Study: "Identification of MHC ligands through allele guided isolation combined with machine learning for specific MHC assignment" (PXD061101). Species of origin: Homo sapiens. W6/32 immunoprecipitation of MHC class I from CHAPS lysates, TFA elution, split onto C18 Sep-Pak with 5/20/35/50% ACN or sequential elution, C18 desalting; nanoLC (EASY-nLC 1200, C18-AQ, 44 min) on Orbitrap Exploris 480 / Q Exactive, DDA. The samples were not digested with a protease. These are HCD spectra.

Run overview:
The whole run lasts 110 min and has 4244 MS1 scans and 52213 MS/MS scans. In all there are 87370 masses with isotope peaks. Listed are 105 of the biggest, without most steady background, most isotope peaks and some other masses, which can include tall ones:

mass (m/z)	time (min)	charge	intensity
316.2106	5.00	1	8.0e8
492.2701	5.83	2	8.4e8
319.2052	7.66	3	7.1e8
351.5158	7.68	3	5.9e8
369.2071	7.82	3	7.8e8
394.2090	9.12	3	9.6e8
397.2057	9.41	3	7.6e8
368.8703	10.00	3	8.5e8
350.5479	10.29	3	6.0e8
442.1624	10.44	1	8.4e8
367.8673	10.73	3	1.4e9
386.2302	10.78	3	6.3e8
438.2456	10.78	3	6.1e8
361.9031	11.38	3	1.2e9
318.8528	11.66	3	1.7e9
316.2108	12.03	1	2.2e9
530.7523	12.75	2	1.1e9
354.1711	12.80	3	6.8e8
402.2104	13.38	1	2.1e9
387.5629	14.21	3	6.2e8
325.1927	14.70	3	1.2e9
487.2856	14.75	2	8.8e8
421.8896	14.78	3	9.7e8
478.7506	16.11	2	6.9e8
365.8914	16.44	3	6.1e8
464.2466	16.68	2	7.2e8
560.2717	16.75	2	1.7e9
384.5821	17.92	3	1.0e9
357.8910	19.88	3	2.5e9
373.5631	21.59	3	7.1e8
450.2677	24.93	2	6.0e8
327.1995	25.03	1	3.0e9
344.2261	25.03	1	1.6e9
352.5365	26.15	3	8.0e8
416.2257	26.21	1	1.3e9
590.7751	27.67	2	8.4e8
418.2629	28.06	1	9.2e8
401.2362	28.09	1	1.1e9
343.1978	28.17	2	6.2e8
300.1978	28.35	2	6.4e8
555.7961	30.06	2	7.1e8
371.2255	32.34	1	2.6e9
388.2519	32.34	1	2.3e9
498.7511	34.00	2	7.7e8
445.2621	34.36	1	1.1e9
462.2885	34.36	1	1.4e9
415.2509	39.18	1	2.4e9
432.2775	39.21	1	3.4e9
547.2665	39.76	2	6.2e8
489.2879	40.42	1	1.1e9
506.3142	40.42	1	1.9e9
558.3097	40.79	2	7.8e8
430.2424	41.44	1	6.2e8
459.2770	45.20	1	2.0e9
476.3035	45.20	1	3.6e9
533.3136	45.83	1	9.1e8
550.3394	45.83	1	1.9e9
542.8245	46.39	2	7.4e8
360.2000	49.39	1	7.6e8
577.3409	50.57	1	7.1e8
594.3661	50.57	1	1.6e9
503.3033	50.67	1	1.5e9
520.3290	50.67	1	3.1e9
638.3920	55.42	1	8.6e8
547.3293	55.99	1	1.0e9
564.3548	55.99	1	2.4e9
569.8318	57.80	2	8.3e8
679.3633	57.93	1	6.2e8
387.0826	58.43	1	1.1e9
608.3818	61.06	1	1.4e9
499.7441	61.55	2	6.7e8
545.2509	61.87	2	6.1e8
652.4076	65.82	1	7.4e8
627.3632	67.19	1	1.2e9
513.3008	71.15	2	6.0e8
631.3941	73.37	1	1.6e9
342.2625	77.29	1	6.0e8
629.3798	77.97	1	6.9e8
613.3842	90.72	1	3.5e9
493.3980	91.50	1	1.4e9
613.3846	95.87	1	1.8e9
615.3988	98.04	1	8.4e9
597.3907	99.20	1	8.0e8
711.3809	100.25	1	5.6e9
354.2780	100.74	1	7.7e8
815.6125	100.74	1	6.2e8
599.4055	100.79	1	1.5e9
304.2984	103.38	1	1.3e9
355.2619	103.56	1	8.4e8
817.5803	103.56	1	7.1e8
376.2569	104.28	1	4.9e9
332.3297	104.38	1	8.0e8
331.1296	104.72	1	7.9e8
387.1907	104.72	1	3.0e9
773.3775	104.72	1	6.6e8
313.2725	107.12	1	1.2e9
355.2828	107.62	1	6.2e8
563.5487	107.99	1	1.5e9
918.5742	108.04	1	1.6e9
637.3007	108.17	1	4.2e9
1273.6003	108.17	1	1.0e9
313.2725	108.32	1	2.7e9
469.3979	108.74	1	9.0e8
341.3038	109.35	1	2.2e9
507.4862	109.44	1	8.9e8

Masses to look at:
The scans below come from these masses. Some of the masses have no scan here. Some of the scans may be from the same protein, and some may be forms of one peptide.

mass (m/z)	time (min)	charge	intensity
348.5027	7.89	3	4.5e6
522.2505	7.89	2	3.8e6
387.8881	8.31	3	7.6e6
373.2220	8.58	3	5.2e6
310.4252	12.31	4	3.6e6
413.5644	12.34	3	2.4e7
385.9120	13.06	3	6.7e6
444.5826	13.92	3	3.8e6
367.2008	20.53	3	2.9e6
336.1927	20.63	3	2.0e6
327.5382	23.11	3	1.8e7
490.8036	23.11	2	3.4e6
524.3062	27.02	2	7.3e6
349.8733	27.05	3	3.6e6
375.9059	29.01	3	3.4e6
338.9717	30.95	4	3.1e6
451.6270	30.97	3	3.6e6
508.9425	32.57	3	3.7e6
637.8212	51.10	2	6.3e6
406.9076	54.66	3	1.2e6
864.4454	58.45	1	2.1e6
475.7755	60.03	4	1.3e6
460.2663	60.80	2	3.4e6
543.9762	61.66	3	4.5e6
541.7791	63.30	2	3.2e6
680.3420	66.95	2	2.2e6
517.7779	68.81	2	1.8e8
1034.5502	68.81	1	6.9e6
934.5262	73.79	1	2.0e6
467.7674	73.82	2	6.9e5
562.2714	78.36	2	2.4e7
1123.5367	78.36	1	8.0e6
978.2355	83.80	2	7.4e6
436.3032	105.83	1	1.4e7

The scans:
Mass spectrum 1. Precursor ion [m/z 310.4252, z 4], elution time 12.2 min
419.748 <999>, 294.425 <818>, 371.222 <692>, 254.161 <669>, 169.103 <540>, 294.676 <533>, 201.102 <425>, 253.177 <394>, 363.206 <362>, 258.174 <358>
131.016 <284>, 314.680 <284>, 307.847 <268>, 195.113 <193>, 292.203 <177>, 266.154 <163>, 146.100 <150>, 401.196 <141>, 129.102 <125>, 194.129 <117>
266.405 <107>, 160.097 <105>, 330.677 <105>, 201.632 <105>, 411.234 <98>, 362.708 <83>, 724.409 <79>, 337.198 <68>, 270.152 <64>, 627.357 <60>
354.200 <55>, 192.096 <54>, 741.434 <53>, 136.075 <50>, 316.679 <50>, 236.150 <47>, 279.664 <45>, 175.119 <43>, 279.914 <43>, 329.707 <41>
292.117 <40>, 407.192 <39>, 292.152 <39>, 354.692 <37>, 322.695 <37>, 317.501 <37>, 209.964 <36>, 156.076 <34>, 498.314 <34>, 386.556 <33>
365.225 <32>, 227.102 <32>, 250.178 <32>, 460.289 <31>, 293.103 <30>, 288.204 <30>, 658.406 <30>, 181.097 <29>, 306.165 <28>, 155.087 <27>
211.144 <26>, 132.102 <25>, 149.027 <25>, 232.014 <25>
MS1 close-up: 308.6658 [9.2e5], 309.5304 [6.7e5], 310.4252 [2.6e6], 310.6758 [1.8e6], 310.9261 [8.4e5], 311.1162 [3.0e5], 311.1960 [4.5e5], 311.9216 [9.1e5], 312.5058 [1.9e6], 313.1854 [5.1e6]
Peak assignments:
132.102: y1 +L
288.204: y2 +R
258.174: y4(2+) +AR
322.695: y5(2+) +E
741.434: y6 +P
371.222: y6(2+)
419.748: y7(2+) +P
254.161: b2 +RP
401.196: b3 +M[Oxidation]
201.102: b3(2+)
498.314: y4-NH3
627.357: y5-NH3
724.409: y6-NH3
362.708: y6-NH3(2+)
411.234: y7-NH3(2+)
236.150: b2-H2O
337.198: b3-CH4SO
192.096: b3-H2O(2+)
294.425: prec-CH4SO(4+)
306.165: prec-NH3(4+)
294.676: prec-CH4SO(4+) M+1
Top candidate: RPM[Oxidation]PPEARRL
Reliability: confident

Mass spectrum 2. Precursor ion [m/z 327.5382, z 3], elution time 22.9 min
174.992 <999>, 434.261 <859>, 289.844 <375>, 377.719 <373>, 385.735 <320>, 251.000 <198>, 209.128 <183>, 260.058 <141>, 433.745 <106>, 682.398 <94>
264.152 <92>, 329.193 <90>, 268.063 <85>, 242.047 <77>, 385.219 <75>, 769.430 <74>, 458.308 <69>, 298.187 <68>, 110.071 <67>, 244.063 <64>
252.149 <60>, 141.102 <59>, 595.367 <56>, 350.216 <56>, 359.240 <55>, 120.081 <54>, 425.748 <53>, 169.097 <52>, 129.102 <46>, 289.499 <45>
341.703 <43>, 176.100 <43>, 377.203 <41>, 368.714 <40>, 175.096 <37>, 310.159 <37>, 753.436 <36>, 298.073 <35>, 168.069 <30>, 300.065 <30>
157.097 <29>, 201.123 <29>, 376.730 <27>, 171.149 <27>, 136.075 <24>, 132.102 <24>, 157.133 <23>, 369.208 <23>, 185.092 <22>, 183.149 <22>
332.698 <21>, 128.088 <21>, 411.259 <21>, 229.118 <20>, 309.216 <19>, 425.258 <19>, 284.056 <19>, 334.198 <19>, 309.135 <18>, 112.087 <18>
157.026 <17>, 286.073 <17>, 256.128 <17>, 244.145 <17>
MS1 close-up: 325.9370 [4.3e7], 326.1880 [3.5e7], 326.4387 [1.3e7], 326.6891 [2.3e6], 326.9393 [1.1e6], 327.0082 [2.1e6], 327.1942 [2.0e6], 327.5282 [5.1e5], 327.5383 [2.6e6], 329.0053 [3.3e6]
Peak assignments:
132.102: y1 +L
359.240: y3 +AR
350.216: y6(2+) +SPR
385.735: y7(2+) +A
434.261: y8(2+) +P
289.844: y8(3+)
425.258: b8(2+)
595.367: y5-NH3
298.187: y5-NH3(2+)
682.398: y6-NH3
341.703: y6-NH3(2+)
753.436: y7-NH3
376.730: y7-H2O(2+)
425.748: y8-NH3(2+)
183.149: a2
256.128: int(PAS)
112.087: immonium R-NH3
Top candidate: LPASPRARL
Reliability: confident

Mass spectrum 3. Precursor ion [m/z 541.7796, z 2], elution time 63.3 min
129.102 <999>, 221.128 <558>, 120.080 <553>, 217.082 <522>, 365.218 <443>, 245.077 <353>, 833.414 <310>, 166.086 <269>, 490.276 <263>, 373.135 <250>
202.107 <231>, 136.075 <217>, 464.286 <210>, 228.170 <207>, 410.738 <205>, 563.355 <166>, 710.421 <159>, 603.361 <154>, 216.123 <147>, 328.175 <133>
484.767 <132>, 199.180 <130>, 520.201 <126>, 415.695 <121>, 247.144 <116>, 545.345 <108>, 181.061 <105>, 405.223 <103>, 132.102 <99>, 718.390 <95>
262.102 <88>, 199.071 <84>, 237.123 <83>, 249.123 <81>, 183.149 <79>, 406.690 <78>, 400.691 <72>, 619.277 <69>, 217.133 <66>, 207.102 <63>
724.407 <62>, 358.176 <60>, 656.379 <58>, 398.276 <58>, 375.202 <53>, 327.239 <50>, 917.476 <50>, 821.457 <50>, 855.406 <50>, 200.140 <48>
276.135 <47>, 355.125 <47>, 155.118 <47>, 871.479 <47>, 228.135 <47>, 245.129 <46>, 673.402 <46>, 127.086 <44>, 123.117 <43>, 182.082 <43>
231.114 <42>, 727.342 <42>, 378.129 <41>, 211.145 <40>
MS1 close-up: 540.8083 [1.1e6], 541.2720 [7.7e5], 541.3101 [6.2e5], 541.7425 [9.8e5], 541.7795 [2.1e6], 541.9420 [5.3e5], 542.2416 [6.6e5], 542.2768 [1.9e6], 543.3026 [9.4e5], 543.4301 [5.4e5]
Peak assignments:
166.086: y1 +F
237.123: y2 +A
365.218: y3 +K
464.286: y4 +V
563.355: y5 +V
710.421: y6 +F
245.077: b2 +DE
373.135: b3 +Q
520.201: b4 +F
619.277: b5 +V
917.476: b8 +VKA
821.457: y7-NH3
355.125: b3-H2O
217.082: a2
327.239: int(VVK)
375.202: int(QFV)
398.276: int(VVKA)
120.080: immonium F
Top candidate: DEQFVVKAF
Reliability: confident

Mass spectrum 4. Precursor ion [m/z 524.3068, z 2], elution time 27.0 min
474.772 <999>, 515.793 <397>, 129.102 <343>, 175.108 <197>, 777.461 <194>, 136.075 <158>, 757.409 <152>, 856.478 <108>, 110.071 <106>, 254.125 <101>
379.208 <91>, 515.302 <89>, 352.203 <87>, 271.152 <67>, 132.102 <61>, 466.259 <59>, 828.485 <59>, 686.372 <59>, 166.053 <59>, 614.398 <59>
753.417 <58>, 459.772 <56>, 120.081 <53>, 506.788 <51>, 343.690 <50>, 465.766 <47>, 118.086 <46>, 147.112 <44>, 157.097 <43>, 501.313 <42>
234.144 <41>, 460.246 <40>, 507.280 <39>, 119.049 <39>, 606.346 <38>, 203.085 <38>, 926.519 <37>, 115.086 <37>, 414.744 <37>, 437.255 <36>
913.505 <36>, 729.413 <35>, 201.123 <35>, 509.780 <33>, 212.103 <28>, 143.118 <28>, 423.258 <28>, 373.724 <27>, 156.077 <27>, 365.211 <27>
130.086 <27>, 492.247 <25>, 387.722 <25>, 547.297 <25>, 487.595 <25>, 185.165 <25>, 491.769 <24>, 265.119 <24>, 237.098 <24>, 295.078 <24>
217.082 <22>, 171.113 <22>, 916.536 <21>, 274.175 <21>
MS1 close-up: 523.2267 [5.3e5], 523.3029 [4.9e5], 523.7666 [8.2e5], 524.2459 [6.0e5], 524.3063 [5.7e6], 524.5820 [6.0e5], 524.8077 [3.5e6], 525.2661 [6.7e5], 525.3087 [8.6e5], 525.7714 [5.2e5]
Peak assignments:
118.086: y1 +V
175.108: y2 +G
274.175: y3 +V
501.313: y5 +RA
614.398: y6 +I
777.461: y7 +Y
271.152: b2 +NR
547.297: b4 +YI
352.203: b5(2+) +R
387.722: b6(2+) +A
437.255: b7(2+) +V
465.766: b8(2+) +G
157.097: y2-H2O
916.536: y8-NH3
254.125: b2-NH3
686.372: b5-NH3
343.690: b5-NH3(2+)
757.409: b6-NH3
379.208: b6-NH3(2+)
856.478: b7-NH3
913.505: b8-NH3
515.302: prec-H2O(2+)
515.793: prec-NH3(2+)
143.118: int(AV-CO)
171.113: int(AV)
136.075: immonium Y
Top candidate: NRYIRAVGV
Reliability: confident

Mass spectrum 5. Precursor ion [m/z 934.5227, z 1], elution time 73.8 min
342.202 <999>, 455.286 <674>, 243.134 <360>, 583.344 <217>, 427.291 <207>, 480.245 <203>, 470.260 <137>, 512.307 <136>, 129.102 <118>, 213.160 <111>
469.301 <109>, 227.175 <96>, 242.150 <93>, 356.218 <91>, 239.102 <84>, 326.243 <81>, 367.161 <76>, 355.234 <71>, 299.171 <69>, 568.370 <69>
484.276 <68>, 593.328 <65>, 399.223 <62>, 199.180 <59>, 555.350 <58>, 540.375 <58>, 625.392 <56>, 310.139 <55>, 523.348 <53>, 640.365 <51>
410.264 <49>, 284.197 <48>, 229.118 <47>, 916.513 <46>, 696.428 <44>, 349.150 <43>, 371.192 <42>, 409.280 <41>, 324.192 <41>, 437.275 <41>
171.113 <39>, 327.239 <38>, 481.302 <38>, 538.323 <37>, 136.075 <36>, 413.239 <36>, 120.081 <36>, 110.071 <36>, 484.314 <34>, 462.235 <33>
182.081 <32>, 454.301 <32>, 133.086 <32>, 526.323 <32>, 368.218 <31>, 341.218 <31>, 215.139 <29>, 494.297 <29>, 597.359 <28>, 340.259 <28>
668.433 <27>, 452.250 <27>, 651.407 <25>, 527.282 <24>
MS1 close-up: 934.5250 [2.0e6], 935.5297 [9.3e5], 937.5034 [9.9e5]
Peak assignments:
182.081: y1 +Y
239.102: y2 +G
310.139: y3 +A
367.161: y4 +G
480.245: y5 +I
593.328: y6 +L
243.134: b2 +IE
342.202: b3 +V
455.286: b4 +L
568.370: b5 +I
625.392: b6 +G
696.428: b7 +A
349.150: y4-H2O
437.275: b4-H2O
215.139: a2
427.291: a4
540.375: a5
668.433: a7
916.513: prec-H2O
171.113: int(IG)
199.180: int(LI-CO)
213.160: int(VL)
227.175: int(LI)
229.118: int(EV)
242.150: int(IGA)
284.197: int(LIG)
299.171: int(IGAG)
326.243: int(VLI)
355.234: int(LIGA)
136.075: immonium Y
Top candidate: IEVLIGAGY
Reliability: confident

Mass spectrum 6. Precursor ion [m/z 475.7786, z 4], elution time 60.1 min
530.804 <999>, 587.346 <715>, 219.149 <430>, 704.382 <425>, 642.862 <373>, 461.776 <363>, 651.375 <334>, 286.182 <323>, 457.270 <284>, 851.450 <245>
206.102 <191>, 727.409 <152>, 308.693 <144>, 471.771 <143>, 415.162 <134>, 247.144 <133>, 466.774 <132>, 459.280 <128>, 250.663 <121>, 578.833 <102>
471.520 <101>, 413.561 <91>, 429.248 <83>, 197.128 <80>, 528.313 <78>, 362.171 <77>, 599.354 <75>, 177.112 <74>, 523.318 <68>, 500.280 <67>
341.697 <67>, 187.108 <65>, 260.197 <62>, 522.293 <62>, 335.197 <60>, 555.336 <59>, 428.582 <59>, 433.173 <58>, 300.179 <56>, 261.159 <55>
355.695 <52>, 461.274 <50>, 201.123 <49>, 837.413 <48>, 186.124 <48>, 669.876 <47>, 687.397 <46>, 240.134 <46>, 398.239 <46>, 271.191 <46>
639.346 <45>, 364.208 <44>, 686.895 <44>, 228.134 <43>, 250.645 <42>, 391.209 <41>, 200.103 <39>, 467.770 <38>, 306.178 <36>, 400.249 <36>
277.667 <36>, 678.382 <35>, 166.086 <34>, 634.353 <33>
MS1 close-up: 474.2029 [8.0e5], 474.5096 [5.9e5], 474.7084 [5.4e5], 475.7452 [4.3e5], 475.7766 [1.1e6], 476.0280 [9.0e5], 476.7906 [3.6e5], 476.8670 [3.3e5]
Peak assignments:
459.280: y3 +RRQ
400.249: y6(2+) +NIL
457.270: y7(2+) +N
530.804: y8(2+) +F
587.346: y9(2+) +I
651.375: y10(2+) +Q
686.895: y11(2+) +A
186.124: b2 +GK
429.248: b4 +KD
528.313: b5 +V
599.354: b6 +A
300.179: b6(2+)
727.409: b7 +Q
364.208: b7(2+)
555.336: y4-NH3
522.293: y8-NH3(2+)
578.833: y9-NH3(2+)
642.862: y10-NH3(2+)
678.382: y11-NH3(2+)
355.695: b7-NH3(2+)
471.520: prec-NH3(4+)
200.103: int(AQ)
228.134: int(NI)
261.159: int(IF)
471.771: prec-NH3(4+) M+1
687.397: y11(2+) M+1
Top candidate: GKKDVAQIFNNILRRQ
Reliability: confident

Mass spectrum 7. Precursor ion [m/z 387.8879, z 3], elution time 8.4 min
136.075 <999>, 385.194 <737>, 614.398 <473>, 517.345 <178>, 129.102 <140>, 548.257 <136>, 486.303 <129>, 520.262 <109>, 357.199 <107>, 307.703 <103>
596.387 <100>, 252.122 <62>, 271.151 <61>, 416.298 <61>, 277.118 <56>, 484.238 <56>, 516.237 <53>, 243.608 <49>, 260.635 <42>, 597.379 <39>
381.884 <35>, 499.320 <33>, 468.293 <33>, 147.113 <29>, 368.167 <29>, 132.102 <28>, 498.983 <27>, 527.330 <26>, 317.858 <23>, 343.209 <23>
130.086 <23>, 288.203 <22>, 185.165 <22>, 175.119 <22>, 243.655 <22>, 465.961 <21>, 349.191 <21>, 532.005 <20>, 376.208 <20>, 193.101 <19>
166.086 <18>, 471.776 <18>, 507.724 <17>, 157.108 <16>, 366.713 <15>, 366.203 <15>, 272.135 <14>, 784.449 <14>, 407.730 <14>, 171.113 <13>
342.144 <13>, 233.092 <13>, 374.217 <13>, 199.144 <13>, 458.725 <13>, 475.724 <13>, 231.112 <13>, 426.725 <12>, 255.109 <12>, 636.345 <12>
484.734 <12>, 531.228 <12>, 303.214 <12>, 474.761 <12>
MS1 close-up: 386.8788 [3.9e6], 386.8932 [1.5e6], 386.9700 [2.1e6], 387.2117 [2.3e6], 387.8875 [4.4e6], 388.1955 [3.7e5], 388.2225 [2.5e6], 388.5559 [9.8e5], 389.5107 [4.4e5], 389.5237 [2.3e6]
Peak assignments:
147.113: y1 +K
303.214: y2 +R
416.298: y3 +I
517.345: y4 +T
614.398: y5 +P
307.703: y5(2+)
271.151: b2 +RN
385.194: b3 +N
193.101: b3(2+)
548.257: b4 +Y
129.102: y1-H2O
130.086: y1-NH3
596.387: y5-H2O
368.167: b3-NH3
531.228: b4-NH3
357.199: a3
520.262: a4
381.884: prec-H2O(3+)
468.293: int(PTIR)
136.075: immonium Y
Top candidate: RNNYPTIRK
Reliability: confident

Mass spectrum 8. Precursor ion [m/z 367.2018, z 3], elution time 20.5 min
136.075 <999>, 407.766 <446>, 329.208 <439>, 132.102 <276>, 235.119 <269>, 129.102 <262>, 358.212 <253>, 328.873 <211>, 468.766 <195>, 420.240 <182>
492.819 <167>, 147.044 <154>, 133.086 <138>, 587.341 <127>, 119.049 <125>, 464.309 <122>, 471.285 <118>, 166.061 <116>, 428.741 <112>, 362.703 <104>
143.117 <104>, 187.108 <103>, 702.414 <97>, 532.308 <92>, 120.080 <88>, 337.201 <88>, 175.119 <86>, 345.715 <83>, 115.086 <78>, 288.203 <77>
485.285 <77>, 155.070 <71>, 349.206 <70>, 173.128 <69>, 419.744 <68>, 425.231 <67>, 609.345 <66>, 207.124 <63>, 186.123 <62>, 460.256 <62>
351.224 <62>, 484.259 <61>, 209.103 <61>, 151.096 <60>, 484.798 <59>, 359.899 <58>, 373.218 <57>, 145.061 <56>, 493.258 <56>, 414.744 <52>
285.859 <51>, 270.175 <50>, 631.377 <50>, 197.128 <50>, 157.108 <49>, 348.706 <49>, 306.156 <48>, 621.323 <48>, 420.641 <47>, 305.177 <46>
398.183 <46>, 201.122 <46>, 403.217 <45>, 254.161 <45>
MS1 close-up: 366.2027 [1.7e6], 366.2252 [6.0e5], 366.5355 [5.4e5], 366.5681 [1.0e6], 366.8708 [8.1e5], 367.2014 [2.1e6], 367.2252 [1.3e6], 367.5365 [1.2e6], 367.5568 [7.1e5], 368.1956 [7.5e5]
Peak assignments:
132.102: y1 +L
532.308: y5
631.377: y6 +V
702.414: y7 +A
420.240: y8(2+) +H
468.766: y9(2+) +P
398.183: b3 +YPH
460.256: y9-NH3(2+)
306.156: int(PHA)
136.075: immonium Y
Top candidate: YPHAVGKNTL
Reliability: confident

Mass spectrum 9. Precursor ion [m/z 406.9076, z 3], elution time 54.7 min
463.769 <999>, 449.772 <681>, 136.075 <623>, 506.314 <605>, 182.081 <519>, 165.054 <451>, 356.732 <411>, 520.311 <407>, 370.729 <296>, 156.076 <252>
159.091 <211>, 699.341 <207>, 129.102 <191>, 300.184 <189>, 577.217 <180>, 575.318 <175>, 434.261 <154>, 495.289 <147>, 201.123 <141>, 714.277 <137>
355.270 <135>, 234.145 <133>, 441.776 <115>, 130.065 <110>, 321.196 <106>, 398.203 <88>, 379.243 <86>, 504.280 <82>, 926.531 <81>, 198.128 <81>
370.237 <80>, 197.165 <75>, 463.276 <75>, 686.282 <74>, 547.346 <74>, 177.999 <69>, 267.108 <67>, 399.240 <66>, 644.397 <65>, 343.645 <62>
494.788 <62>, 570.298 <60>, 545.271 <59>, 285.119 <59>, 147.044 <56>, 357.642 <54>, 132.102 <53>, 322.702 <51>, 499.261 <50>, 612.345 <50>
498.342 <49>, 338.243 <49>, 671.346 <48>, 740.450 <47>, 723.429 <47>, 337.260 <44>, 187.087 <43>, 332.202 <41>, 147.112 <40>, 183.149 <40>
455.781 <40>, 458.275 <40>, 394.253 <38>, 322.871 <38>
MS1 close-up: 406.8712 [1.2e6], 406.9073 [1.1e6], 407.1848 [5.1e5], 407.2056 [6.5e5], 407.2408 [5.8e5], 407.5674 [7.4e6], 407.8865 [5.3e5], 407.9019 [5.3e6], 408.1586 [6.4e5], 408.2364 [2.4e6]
Peak assignments:
147.112: y1 +K
234.145: y2 +S
434.261: y4 +SI
547.346: y5 +L
644.397: y6 +P
322.702: y6(2+)
504.280: b4
575.318: b5 +A
129.102: y1-H2O
Top candidate: KLFDAPLSISK
Reliability: fairly confident

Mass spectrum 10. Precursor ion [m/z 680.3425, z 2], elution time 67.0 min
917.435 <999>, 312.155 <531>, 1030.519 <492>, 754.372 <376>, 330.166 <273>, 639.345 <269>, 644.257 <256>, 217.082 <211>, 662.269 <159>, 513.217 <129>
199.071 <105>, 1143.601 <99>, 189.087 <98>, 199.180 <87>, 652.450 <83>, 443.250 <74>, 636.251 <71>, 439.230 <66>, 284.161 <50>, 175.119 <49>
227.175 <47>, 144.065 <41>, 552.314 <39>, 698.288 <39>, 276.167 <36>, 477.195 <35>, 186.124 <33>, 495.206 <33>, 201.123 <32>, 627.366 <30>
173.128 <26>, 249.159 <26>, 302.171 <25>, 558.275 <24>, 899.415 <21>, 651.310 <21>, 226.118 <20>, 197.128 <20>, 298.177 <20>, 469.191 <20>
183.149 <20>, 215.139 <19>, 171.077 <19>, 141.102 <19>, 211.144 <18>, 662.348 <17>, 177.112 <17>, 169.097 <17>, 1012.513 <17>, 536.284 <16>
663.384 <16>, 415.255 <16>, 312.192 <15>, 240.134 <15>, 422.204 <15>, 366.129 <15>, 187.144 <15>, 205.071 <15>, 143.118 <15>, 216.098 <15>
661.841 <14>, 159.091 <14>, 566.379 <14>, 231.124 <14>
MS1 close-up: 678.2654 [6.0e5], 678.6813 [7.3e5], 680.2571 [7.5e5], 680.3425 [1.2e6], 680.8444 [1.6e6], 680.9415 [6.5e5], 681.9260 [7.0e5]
Peak assignments:
175.119: y1 +R
276.167: y2 +T
439.230: y3 +Y
552.314: y4 +L
639.345: y5 +S
754.372: y6 +D
917.435: y7 +Y
1030.519: y8 +L
1143.601: y9 +L
217.082: b2 +DT
330.166: b3 +L
443.250: b4 +L
422.204: y3-NH3
1012.513: y8-H2O
199.071: b2-H2O
312.155: b3-H2O
189.087: a2
302.171: a3
415.255: a4
173.128: int(SL-CO)
187.144: int(TL-CO)
197.128: int(TL-H2O)
199.180: int(LL-CO)
201.123: int(SL)
215.139: int(TL)
227.175: int(LL)
366.129: int(YDS)
Top candidate: DTLLYDSLYTR
Reliability: confident

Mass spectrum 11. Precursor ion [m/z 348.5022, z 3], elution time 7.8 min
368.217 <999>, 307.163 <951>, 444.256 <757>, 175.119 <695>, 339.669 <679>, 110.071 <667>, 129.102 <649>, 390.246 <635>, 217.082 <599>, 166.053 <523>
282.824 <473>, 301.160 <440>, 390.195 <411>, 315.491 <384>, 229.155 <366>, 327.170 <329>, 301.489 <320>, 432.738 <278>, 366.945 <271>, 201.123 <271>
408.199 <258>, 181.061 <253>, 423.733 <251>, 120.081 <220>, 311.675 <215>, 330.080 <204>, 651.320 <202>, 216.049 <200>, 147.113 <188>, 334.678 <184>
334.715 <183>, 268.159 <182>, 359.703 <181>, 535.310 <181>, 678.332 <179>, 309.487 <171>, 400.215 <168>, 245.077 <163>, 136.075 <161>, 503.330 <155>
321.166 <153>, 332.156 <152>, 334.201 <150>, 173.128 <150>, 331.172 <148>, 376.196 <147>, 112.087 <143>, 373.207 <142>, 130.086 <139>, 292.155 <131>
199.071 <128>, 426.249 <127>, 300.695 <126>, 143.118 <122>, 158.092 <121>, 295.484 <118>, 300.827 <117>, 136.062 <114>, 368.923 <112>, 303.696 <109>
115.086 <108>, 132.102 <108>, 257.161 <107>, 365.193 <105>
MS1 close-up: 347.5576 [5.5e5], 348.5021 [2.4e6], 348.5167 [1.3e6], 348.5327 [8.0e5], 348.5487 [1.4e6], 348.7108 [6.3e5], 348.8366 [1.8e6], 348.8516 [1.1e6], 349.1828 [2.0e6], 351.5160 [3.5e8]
Peak assignments:
166.053: y1 +M[Oxidation]
400.215: y6(2+)
245.077: b2 +DE
651.320: b5 +LRH
390.195: b6(2+) +Q
201.123: y2-CH4SO
368.217: y6-CH4SO(2+)
217.082: a2
327.170: prec-CH4SO(3+)
110.071: immonium H
112.087: immonium R-NH3
Top candidate: DELRHQVM[Oxidation]
Reliability: fairly confident

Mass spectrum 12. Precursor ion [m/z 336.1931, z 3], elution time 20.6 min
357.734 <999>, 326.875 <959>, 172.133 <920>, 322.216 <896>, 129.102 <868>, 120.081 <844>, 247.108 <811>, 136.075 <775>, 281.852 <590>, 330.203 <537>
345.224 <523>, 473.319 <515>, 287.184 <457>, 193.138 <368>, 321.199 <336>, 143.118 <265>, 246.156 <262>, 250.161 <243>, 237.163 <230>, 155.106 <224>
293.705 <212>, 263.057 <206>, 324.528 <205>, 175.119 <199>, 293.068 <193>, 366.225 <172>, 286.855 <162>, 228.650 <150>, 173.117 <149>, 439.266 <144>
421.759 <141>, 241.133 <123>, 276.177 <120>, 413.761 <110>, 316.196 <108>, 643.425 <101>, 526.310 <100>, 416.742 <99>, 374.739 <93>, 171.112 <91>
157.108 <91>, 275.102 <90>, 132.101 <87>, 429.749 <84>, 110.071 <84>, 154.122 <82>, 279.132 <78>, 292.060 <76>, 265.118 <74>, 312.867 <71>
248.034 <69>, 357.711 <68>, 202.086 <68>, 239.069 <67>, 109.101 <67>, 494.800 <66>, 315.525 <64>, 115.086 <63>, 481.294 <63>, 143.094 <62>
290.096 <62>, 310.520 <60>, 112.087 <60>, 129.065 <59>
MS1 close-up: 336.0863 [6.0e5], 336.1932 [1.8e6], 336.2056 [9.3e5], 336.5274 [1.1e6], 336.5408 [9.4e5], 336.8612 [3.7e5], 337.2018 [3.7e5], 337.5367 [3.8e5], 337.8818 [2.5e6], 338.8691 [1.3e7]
Peak assignments:
175.119: y1 +R
246.156: y2 +A
345.224: y3 +V
173.117: y3(2+)
473.319: y4 +K
237.163: y4(2+)
293.705: y5(2+) +L
643.425: y6 +G
322.216: y6(2+)
357.734: y7(2+) +A
439.266: y8(2+) +Y
157.108: y1-H2O
228.650: y4-NH3(2+)
275.102: b2-H2O
265.118: a2
112.087: immonium R-NH3
136.075: immonium Y
Top candidate: EYAGLKVAR
Reliability: confident

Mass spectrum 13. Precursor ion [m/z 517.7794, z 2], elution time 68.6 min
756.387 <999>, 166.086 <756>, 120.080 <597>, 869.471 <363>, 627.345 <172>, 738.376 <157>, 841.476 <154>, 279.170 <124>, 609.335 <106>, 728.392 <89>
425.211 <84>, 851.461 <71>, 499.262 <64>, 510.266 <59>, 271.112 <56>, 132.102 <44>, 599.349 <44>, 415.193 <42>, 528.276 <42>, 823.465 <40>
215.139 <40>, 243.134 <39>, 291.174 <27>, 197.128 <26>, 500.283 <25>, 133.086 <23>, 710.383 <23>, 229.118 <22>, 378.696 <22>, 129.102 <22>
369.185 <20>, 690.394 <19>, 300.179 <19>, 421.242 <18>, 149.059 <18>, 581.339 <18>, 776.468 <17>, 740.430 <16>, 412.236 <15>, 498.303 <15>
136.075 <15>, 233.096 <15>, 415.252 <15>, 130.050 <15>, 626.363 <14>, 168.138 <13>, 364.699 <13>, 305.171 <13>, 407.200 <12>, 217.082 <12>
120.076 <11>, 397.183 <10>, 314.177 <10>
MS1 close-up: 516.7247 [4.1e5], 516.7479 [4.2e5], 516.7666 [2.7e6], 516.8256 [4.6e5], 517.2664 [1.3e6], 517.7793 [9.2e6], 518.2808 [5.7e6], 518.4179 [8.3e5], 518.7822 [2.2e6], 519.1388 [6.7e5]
Peak assignments:
166.086: y1 +F
279.170: y2 +L
776.468: y6
415.193: b3 +EER
528.276: b4 +I
627.345: b5 +V
314.177: b5(2+)
756.387: b6 +E
378.696: b6(2+)
869.471: b7 +L
397.183: b3-H2O
510.266: b4-H2O
609.335: b5-H2O
305.171: b5-H2O(2+)
738.376: b6-H2O
851.461: b7-H2O
500.283: a4
599.349: a5
728.392: a6
841.476: a7
215.139: int(EL-CO)
229.118: int(VE)
243.134: int(EL)
498.303: int(ERIV)
120.080: immonium F
Top candidate: EERIVELF
Reliability: fairly confident

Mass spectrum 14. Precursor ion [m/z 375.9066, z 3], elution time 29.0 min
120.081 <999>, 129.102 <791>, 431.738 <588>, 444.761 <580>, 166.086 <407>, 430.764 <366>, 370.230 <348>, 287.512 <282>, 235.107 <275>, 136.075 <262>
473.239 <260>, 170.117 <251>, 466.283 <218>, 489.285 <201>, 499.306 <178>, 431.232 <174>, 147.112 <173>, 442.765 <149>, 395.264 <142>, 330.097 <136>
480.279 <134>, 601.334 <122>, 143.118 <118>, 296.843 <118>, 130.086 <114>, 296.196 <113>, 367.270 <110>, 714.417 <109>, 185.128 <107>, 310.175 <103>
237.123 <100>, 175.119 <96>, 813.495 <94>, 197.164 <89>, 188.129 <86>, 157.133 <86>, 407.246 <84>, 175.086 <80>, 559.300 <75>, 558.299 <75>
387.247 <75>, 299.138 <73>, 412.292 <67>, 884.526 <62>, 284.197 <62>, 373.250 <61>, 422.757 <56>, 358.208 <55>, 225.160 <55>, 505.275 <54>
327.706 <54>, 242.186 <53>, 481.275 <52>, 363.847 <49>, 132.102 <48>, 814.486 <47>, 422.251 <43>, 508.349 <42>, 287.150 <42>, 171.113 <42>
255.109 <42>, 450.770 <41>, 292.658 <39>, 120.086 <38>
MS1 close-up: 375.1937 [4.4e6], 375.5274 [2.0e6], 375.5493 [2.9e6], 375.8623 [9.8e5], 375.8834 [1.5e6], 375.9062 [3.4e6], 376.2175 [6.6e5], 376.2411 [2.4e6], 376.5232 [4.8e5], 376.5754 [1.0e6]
Peak assignments:
147.112: y1 +K
310.175: y2 +Y
473.239: y3 +Y
237.123: y3(2+)
601.334: y4 +K
714.417: y5 +L
407.246: y6(2+) +V
884.526: y7 +A
442.765: y7(2+)
499.306: y8(2+) +L
242.186: b2 +KL
412.292: b4 +AV
129.102: y1-H2O
130.086: y1-NH3
292.658: y4-NH3(2+)
225.160: b2-NH3
296.196: b3-NH3
395.264: b4-NH3
508.349: b5-NH3
370.230: prec-NH3(3+)
284.197: int(LAV)
136.075: immonium Y
Top candidate: KLAVLKYYK
Reliability: confident

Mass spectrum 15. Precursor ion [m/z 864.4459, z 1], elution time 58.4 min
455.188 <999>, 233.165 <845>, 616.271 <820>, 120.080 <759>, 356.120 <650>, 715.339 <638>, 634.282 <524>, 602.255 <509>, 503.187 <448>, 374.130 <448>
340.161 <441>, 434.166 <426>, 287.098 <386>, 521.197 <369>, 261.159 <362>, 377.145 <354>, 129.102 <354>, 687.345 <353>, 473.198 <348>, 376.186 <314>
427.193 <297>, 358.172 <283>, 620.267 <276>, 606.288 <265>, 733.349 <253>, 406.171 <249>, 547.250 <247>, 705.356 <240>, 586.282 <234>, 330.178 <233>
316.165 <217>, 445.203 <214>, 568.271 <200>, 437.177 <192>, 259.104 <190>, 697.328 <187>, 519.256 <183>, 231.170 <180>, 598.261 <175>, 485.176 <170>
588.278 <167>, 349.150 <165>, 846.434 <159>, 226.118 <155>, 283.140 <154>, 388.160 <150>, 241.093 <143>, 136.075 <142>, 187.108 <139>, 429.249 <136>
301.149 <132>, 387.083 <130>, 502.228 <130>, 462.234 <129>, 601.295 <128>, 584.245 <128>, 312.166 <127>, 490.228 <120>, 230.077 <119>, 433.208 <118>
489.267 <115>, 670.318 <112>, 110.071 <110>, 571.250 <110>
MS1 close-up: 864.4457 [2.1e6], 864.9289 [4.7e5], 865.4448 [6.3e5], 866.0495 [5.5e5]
Peak assignments:
231.170: y2 +VL
489.267: y6
261.159: b2 +FI
376.186: b3 +D
433.208: b4 +G
490.228: b5 +G
547.250: b6 +G
634.282: b7 +S
733.349: b8 +V
586.282: y7-H2O
616.271: b7-H2O
715.339: b8-H2O
233.165: a2
462.234: a5
519.256: a6
606.288: a7
705.356: a8
846.434: prec-H2O
230.077: int(DGG)
259.104: int(GGGS)
287.098: int(DGGG)
301.149: int(GGSV)
120.080: immonium F
Top candidate: FIDGGGSVL
Reliability: confident

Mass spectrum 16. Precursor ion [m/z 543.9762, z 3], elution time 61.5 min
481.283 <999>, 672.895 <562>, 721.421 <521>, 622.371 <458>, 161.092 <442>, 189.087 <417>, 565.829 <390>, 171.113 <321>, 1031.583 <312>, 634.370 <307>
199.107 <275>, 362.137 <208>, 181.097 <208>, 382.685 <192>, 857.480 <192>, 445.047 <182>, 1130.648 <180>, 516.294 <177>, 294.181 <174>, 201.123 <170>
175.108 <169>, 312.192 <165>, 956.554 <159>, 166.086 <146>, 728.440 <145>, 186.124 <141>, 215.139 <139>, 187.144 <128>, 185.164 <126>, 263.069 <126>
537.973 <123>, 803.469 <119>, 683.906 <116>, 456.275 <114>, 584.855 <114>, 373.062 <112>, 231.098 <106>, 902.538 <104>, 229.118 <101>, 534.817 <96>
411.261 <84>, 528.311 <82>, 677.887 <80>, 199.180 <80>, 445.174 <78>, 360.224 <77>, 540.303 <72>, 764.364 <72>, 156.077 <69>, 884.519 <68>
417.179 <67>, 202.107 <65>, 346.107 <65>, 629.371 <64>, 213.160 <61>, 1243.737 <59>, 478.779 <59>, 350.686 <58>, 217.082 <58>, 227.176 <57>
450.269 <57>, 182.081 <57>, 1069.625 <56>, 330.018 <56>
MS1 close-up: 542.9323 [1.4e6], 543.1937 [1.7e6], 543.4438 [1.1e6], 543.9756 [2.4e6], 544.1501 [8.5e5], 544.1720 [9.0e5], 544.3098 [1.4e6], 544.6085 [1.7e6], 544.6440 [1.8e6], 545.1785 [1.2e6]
Peak assignments:
175.108: y2 +VG
360.224: y4 +GK
803.469: y8
902.538: y9 +V
1031.583: y10 +E
516.294: y10(2+)
1130.648: y11 +V
565.829: y11(2+)
1243.737: y12 +L
622.371: y12(2+)
672.895: y13(2+) +T
721.421: y14(2+) +P
481.283: y14(3+)
189.087: b2 +ST
161.092: a2
537.973: prec-H2O(3+)
294.181: int(PTL-H2O)
312.192: int(PTL)
411.261: int(PTLV)
540.303: int(PTLVE)
Top candidate: STPTLVEVSRSLGKVG
Reliability: confident

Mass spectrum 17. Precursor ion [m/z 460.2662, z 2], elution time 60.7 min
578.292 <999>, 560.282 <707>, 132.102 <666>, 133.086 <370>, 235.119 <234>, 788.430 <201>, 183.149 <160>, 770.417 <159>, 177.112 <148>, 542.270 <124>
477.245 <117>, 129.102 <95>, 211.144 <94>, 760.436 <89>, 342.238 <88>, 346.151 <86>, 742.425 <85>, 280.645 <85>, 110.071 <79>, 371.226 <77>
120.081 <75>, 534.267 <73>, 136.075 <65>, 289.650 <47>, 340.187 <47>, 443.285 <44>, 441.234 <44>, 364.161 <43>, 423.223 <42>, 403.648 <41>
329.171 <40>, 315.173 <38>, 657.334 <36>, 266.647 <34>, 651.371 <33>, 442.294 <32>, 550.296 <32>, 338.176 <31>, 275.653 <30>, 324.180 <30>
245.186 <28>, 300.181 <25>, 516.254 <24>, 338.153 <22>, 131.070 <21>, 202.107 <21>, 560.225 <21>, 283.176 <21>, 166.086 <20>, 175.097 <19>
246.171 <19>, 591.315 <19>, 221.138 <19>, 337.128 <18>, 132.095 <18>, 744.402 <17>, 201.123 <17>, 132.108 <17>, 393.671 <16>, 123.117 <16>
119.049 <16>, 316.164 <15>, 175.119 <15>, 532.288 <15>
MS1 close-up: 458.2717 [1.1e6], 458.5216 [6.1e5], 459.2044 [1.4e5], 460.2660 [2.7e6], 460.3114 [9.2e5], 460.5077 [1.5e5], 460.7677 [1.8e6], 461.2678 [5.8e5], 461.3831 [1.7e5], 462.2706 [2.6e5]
Peak assignments:
132.102: y1 +L
245.186: y2 +L
342.238: y3 +P
443.285: y4 +T
235.119: b2 +HP
364.161: b3 +E
477.245: b4 +L
578.292: b5 +T
289.650: b5(2+)
338.176: b6(2+) +P
788.430: b7 +L
346.151: b3-H2O
560.282: b5-H2O
280.645: b5-H2O(2+)
657.334: b6-H2O
329.171: b6-H2O(2+)
770.417: b7-H2O
550.296: a5
760.436: a7
183.149: int(PL-CO)
211.144: int(PL)
340.187: int(PEL)
441.234: int(PELT)
651.371: int(PELTPL)
110.071: immonium H
Top candidate: HPELTPLL
Reliability: confident

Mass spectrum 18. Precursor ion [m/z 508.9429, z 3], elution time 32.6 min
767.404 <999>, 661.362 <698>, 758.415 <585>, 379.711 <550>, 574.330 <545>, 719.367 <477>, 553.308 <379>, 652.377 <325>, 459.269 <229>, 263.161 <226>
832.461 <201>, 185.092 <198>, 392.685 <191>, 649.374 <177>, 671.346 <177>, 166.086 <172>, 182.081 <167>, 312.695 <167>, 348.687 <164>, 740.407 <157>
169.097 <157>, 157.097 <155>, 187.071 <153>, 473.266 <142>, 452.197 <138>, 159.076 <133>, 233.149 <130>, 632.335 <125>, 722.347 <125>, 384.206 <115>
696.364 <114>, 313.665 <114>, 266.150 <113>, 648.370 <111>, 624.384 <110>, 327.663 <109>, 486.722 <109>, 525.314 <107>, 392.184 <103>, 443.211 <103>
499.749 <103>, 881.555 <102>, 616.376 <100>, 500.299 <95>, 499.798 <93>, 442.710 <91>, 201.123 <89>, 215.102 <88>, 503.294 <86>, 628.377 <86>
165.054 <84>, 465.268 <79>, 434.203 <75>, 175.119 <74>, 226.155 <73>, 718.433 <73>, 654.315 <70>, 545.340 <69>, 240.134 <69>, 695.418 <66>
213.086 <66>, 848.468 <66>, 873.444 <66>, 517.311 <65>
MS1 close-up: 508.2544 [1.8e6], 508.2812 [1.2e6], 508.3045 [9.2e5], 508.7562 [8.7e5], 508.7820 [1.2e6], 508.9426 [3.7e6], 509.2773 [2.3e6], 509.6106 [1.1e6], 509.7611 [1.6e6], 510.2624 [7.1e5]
Peak assignments:
233.149: y2 +TL
517.311: y5 +GRA
574.330: y6 +G
661.362: y7 +S
758.415: y8 +P
379.711: y8(2+)
873.444: y9 +D
169.097: b2 +AP
553.308: b5 +REV
652.377: b6 +V
767.404: b7 +D
384.206: b7(2+)
740.407: y8-H2O
525.314: a5
624.384: a6
157.097: int(PS-CO)
185.092: int(PS)
213.086: int(DP)
215.102: int(VD)
443.211: int(EVVD)
696.364: int(PREVVD)
Top candidate: APREVVDPSGGRATL
Reliability: confident

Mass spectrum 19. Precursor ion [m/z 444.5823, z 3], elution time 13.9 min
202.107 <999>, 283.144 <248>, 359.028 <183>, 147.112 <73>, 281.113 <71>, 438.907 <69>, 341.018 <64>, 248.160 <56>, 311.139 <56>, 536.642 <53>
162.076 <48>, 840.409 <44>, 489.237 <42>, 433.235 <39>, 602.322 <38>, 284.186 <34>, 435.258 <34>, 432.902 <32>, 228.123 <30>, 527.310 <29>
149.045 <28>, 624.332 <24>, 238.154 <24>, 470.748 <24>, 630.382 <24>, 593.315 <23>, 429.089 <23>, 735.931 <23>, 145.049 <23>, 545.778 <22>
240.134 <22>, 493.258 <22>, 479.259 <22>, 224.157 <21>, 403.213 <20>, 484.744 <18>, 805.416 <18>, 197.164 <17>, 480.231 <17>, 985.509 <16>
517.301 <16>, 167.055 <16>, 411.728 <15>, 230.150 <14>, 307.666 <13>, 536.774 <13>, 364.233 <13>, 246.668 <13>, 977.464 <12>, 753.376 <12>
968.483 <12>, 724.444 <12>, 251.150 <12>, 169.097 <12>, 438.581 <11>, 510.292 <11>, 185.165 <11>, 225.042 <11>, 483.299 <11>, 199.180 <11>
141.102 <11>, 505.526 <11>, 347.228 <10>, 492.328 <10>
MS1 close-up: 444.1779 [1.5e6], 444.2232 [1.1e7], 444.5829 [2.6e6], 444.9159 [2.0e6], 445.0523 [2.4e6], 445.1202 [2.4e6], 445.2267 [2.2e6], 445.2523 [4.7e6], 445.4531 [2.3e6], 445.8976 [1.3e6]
Peak assignments:
147.112: y1 +K
248.160: y2 +T
347.228: y3 +V
510.292: y4 +Y
624.332: y5 +N
753.376: y6 +E
840.409: y7 +S
977.464: y8 +H
489.237: y8(2+)
545.778: y9(2+) +L
602.322: y10(2+) +L
492.328: b4
246.668: b4(2+)
411.728: b7(2+) +SEN
985.509: b8 +Y
493.258: b8(2+)
593.315: b10(2+) +VT
230.150: y2-H2O
480.231: y8-H2O(2+)
536.774: y9-H2O(2+)
238.154: b4-NH3(2+)
805.416: b7-NH3
403.213: b7-NH3(2+)
968.483: b8-NH3
484.744: b8-NH3(2+)
438.581: prec-H2O(3+)
438.907: prec-NH3(3+)
364.233: int(LLH)
Top candidate: KLLHSENYVTK
Reliability: confident

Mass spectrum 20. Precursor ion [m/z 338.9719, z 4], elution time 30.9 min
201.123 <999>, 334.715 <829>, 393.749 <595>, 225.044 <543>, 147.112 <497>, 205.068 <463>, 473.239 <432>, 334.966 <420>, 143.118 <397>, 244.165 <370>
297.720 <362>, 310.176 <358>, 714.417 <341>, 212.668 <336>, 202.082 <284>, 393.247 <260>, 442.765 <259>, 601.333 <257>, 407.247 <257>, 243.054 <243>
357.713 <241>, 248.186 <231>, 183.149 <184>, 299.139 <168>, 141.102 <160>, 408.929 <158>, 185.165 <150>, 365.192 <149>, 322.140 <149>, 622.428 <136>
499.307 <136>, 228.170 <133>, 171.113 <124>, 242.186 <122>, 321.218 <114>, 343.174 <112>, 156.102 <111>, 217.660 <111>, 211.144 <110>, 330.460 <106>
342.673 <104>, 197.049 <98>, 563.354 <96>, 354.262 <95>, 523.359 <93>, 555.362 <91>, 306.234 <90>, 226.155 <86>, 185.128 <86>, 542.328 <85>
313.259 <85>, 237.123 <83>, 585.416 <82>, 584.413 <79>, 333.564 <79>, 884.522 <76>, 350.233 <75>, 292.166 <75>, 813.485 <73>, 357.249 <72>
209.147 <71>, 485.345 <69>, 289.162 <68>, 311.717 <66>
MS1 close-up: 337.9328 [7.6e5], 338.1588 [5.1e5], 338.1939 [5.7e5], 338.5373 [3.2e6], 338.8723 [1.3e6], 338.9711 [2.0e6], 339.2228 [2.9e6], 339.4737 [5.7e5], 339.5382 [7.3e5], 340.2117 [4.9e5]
Relative to scan 14, this peptide measures about 227.16 Da heavier. Recurring here: scan 14's y3, y3(2+), y4, y5, y6(2+), y7, y7(2+) and y8(2+).
Peak assignments:
147.112: y1 +K
310.176: y2 +Y
473.239: y3 +Y
237.123: y3(2+)
601.333: y4 +K
714.417: y5 +L
357.713: y5(2+)
813.485: y6 +V
407.247: y6(2+)
884.522: y7 +A
442.765: y7(2+)
499.307: y8(2+) +L
563.354: y9(2+) +K
408.929: y10(3+) +V
228.170: b2 +KV
292.166: y2-H2O
211.144: b2-NH3
523.359: b5-NH3
622.428: b6-NH3
311.717: b6-NH3(2+)
334.715: prec-NH3(4+)
334.966: prec-NH3(4+) M+1
Top candidate: KVKLAVLKYYK
Reliability: confident

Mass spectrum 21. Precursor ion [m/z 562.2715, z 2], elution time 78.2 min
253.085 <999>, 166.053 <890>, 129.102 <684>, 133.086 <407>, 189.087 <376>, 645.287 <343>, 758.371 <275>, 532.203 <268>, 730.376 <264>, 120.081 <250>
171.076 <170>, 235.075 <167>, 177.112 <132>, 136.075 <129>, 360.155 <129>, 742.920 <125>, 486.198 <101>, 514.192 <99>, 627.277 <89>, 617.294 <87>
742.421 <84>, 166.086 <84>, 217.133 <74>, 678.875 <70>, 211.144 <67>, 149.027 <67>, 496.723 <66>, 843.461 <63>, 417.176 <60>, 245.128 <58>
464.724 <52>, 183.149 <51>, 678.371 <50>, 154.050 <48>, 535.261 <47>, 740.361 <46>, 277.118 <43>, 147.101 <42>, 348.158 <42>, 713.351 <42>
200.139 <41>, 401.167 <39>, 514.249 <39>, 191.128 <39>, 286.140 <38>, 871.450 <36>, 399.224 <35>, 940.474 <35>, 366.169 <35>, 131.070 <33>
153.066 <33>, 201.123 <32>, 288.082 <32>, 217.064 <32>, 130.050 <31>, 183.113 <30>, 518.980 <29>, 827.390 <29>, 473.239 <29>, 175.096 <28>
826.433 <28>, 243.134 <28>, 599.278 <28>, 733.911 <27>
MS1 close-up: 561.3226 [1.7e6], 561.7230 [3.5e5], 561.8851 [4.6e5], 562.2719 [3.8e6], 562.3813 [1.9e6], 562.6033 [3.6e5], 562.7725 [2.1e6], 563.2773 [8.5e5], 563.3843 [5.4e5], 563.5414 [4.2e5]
Peak assignments:
166.053: y1 +M[Oxidation]
253.085: y2 +S
366.169: y3 +L
211.144: b2 +IP
473.239: b4 +FD
645.287: b6 +GD
758.371: b7 +L
871.450: b8 +L
189.087: y2-CH4SO
235.075: y2-H2O
348.158: y3-H2O
627.277: b6-H2O
740.361: b7-H2O
940.474: b9-H2O
183.149: a2
617.294: a6
730.376: a7
843.461: a8
183.113: int(LS-H2O)
201.123: int(LS)
217.133: int(PF-CO)
245.128: int(PF)
286.140: int(GDL)
288.082: int(DGD)
360.155: int(PFD)
399.224: int(GDLL)
401.167: int(DGDL)
417.176: int(PFDG)
532.203: int(PFDGD)
120.081: immonium F
Top candidate: IPFDGDLLSM[Oxidation]
Reliability: confident

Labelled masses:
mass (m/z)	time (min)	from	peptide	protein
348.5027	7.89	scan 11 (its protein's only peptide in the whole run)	DELRHQVM[Oxidation]	UBALD2 (rests on one peptide)
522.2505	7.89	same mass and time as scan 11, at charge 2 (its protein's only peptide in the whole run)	DELRHQVM[Oxidation]	UBALD2 (rests on one peptide)
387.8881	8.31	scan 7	RNNYPTIRK	VPS33A
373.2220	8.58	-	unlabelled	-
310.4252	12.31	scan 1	RPM[Oxidation]PPEARRL	BCOR
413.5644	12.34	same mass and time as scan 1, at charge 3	RPM[Oxidation]PPEARRL	BCOR
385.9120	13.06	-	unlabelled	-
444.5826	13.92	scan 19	KLLHSENYVTK	CAB39
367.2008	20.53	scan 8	YPHAVGKNTL	DDOST
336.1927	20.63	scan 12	EYAGLKVAR	ROBO1
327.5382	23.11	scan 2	LPASPRARL	MAP7D1
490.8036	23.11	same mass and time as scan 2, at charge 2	LPASPRARL	MAP7D1
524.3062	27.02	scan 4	NRYIRAVGV	ACY1
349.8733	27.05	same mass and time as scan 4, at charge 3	NRYIRAVGV	ACY1
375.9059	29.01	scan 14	KLAVLKYYK	RPS27A
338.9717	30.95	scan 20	KVKLAVLKYYK	RPS27A
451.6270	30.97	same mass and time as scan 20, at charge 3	KVKLAVLKYYK	RPS27A
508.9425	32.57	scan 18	APREVVDPSGGRATL	WASH2P (or a close relative)
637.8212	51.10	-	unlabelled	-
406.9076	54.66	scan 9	KLFDAPLSISK	WASH2P (or a close relative)
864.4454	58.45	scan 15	FIDGGGSVL	DDOST
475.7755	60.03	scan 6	GKKDVAQIFNNILRRQ	CAB39
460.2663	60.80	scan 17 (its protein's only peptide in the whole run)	HPELTPLL	IL32 (rests on one peptide)
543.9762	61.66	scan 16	STPTLVEVSRSLGKVG	ALB of Bos taurus, a contaminant
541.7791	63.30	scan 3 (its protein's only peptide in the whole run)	DEQFVVKAF	ELAC1 (rests on one peptide)
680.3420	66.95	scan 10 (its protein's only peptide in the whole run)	DTLLYDSLYTR	RIC1 (rests on one peptide)
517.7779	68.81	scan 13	EERIVELF	STAT3
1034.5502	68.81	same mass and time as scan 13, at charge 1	EERIVELF	STAT3
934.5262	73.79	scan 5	IEVLIGAGY	SRPK2
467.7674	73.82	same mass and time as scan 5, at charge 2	IEVLIGAGY	SRPK2
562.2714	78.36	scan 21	IPFDGDLLSM[Oxidation]	VPS33A
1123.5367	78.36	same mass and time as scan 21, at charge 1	IPFDGDLLSM[Oxidation]	VPS33A
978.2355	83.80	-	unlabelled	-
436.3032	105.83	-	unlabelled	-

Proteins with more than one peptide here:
- Scans 6 and 19: 2 peptides of Calcium-binding protein 39 (CAB39, Q9Y376). These scans cover residues 94-109 and 216-226 of its 341 residues.
- Scans 7 and 21: 2 peptides of Vacuolar protein sorting-associated protein 33A (VPS33A, Q96AX1). These scans cover residues 145-154 and 460-468 of its 596 residues.
- Scans 8 and 15: 2 peptides of Dolichyl-diphosphooligosaccharide--protein glycosyltransferase 48 kDa subunit (DDOST, P39656). These scans cover residues 119-127 and 233-242 of its 456 residues.
- Scans 9 and 18: 2 peptides of WAS protein family homolog 2 (WASH2P, Q6VEQ5). These scans cover residues 210-220 and 351-365 of its 465 residues. Each could also come from a close relative.
- Scans 14 and 20: 2 peptides of Ubiquitin-ribosomal protein eS31 fusion protein (RPS27A, P62979). These scans cover residues 97-107 of its 156 residues.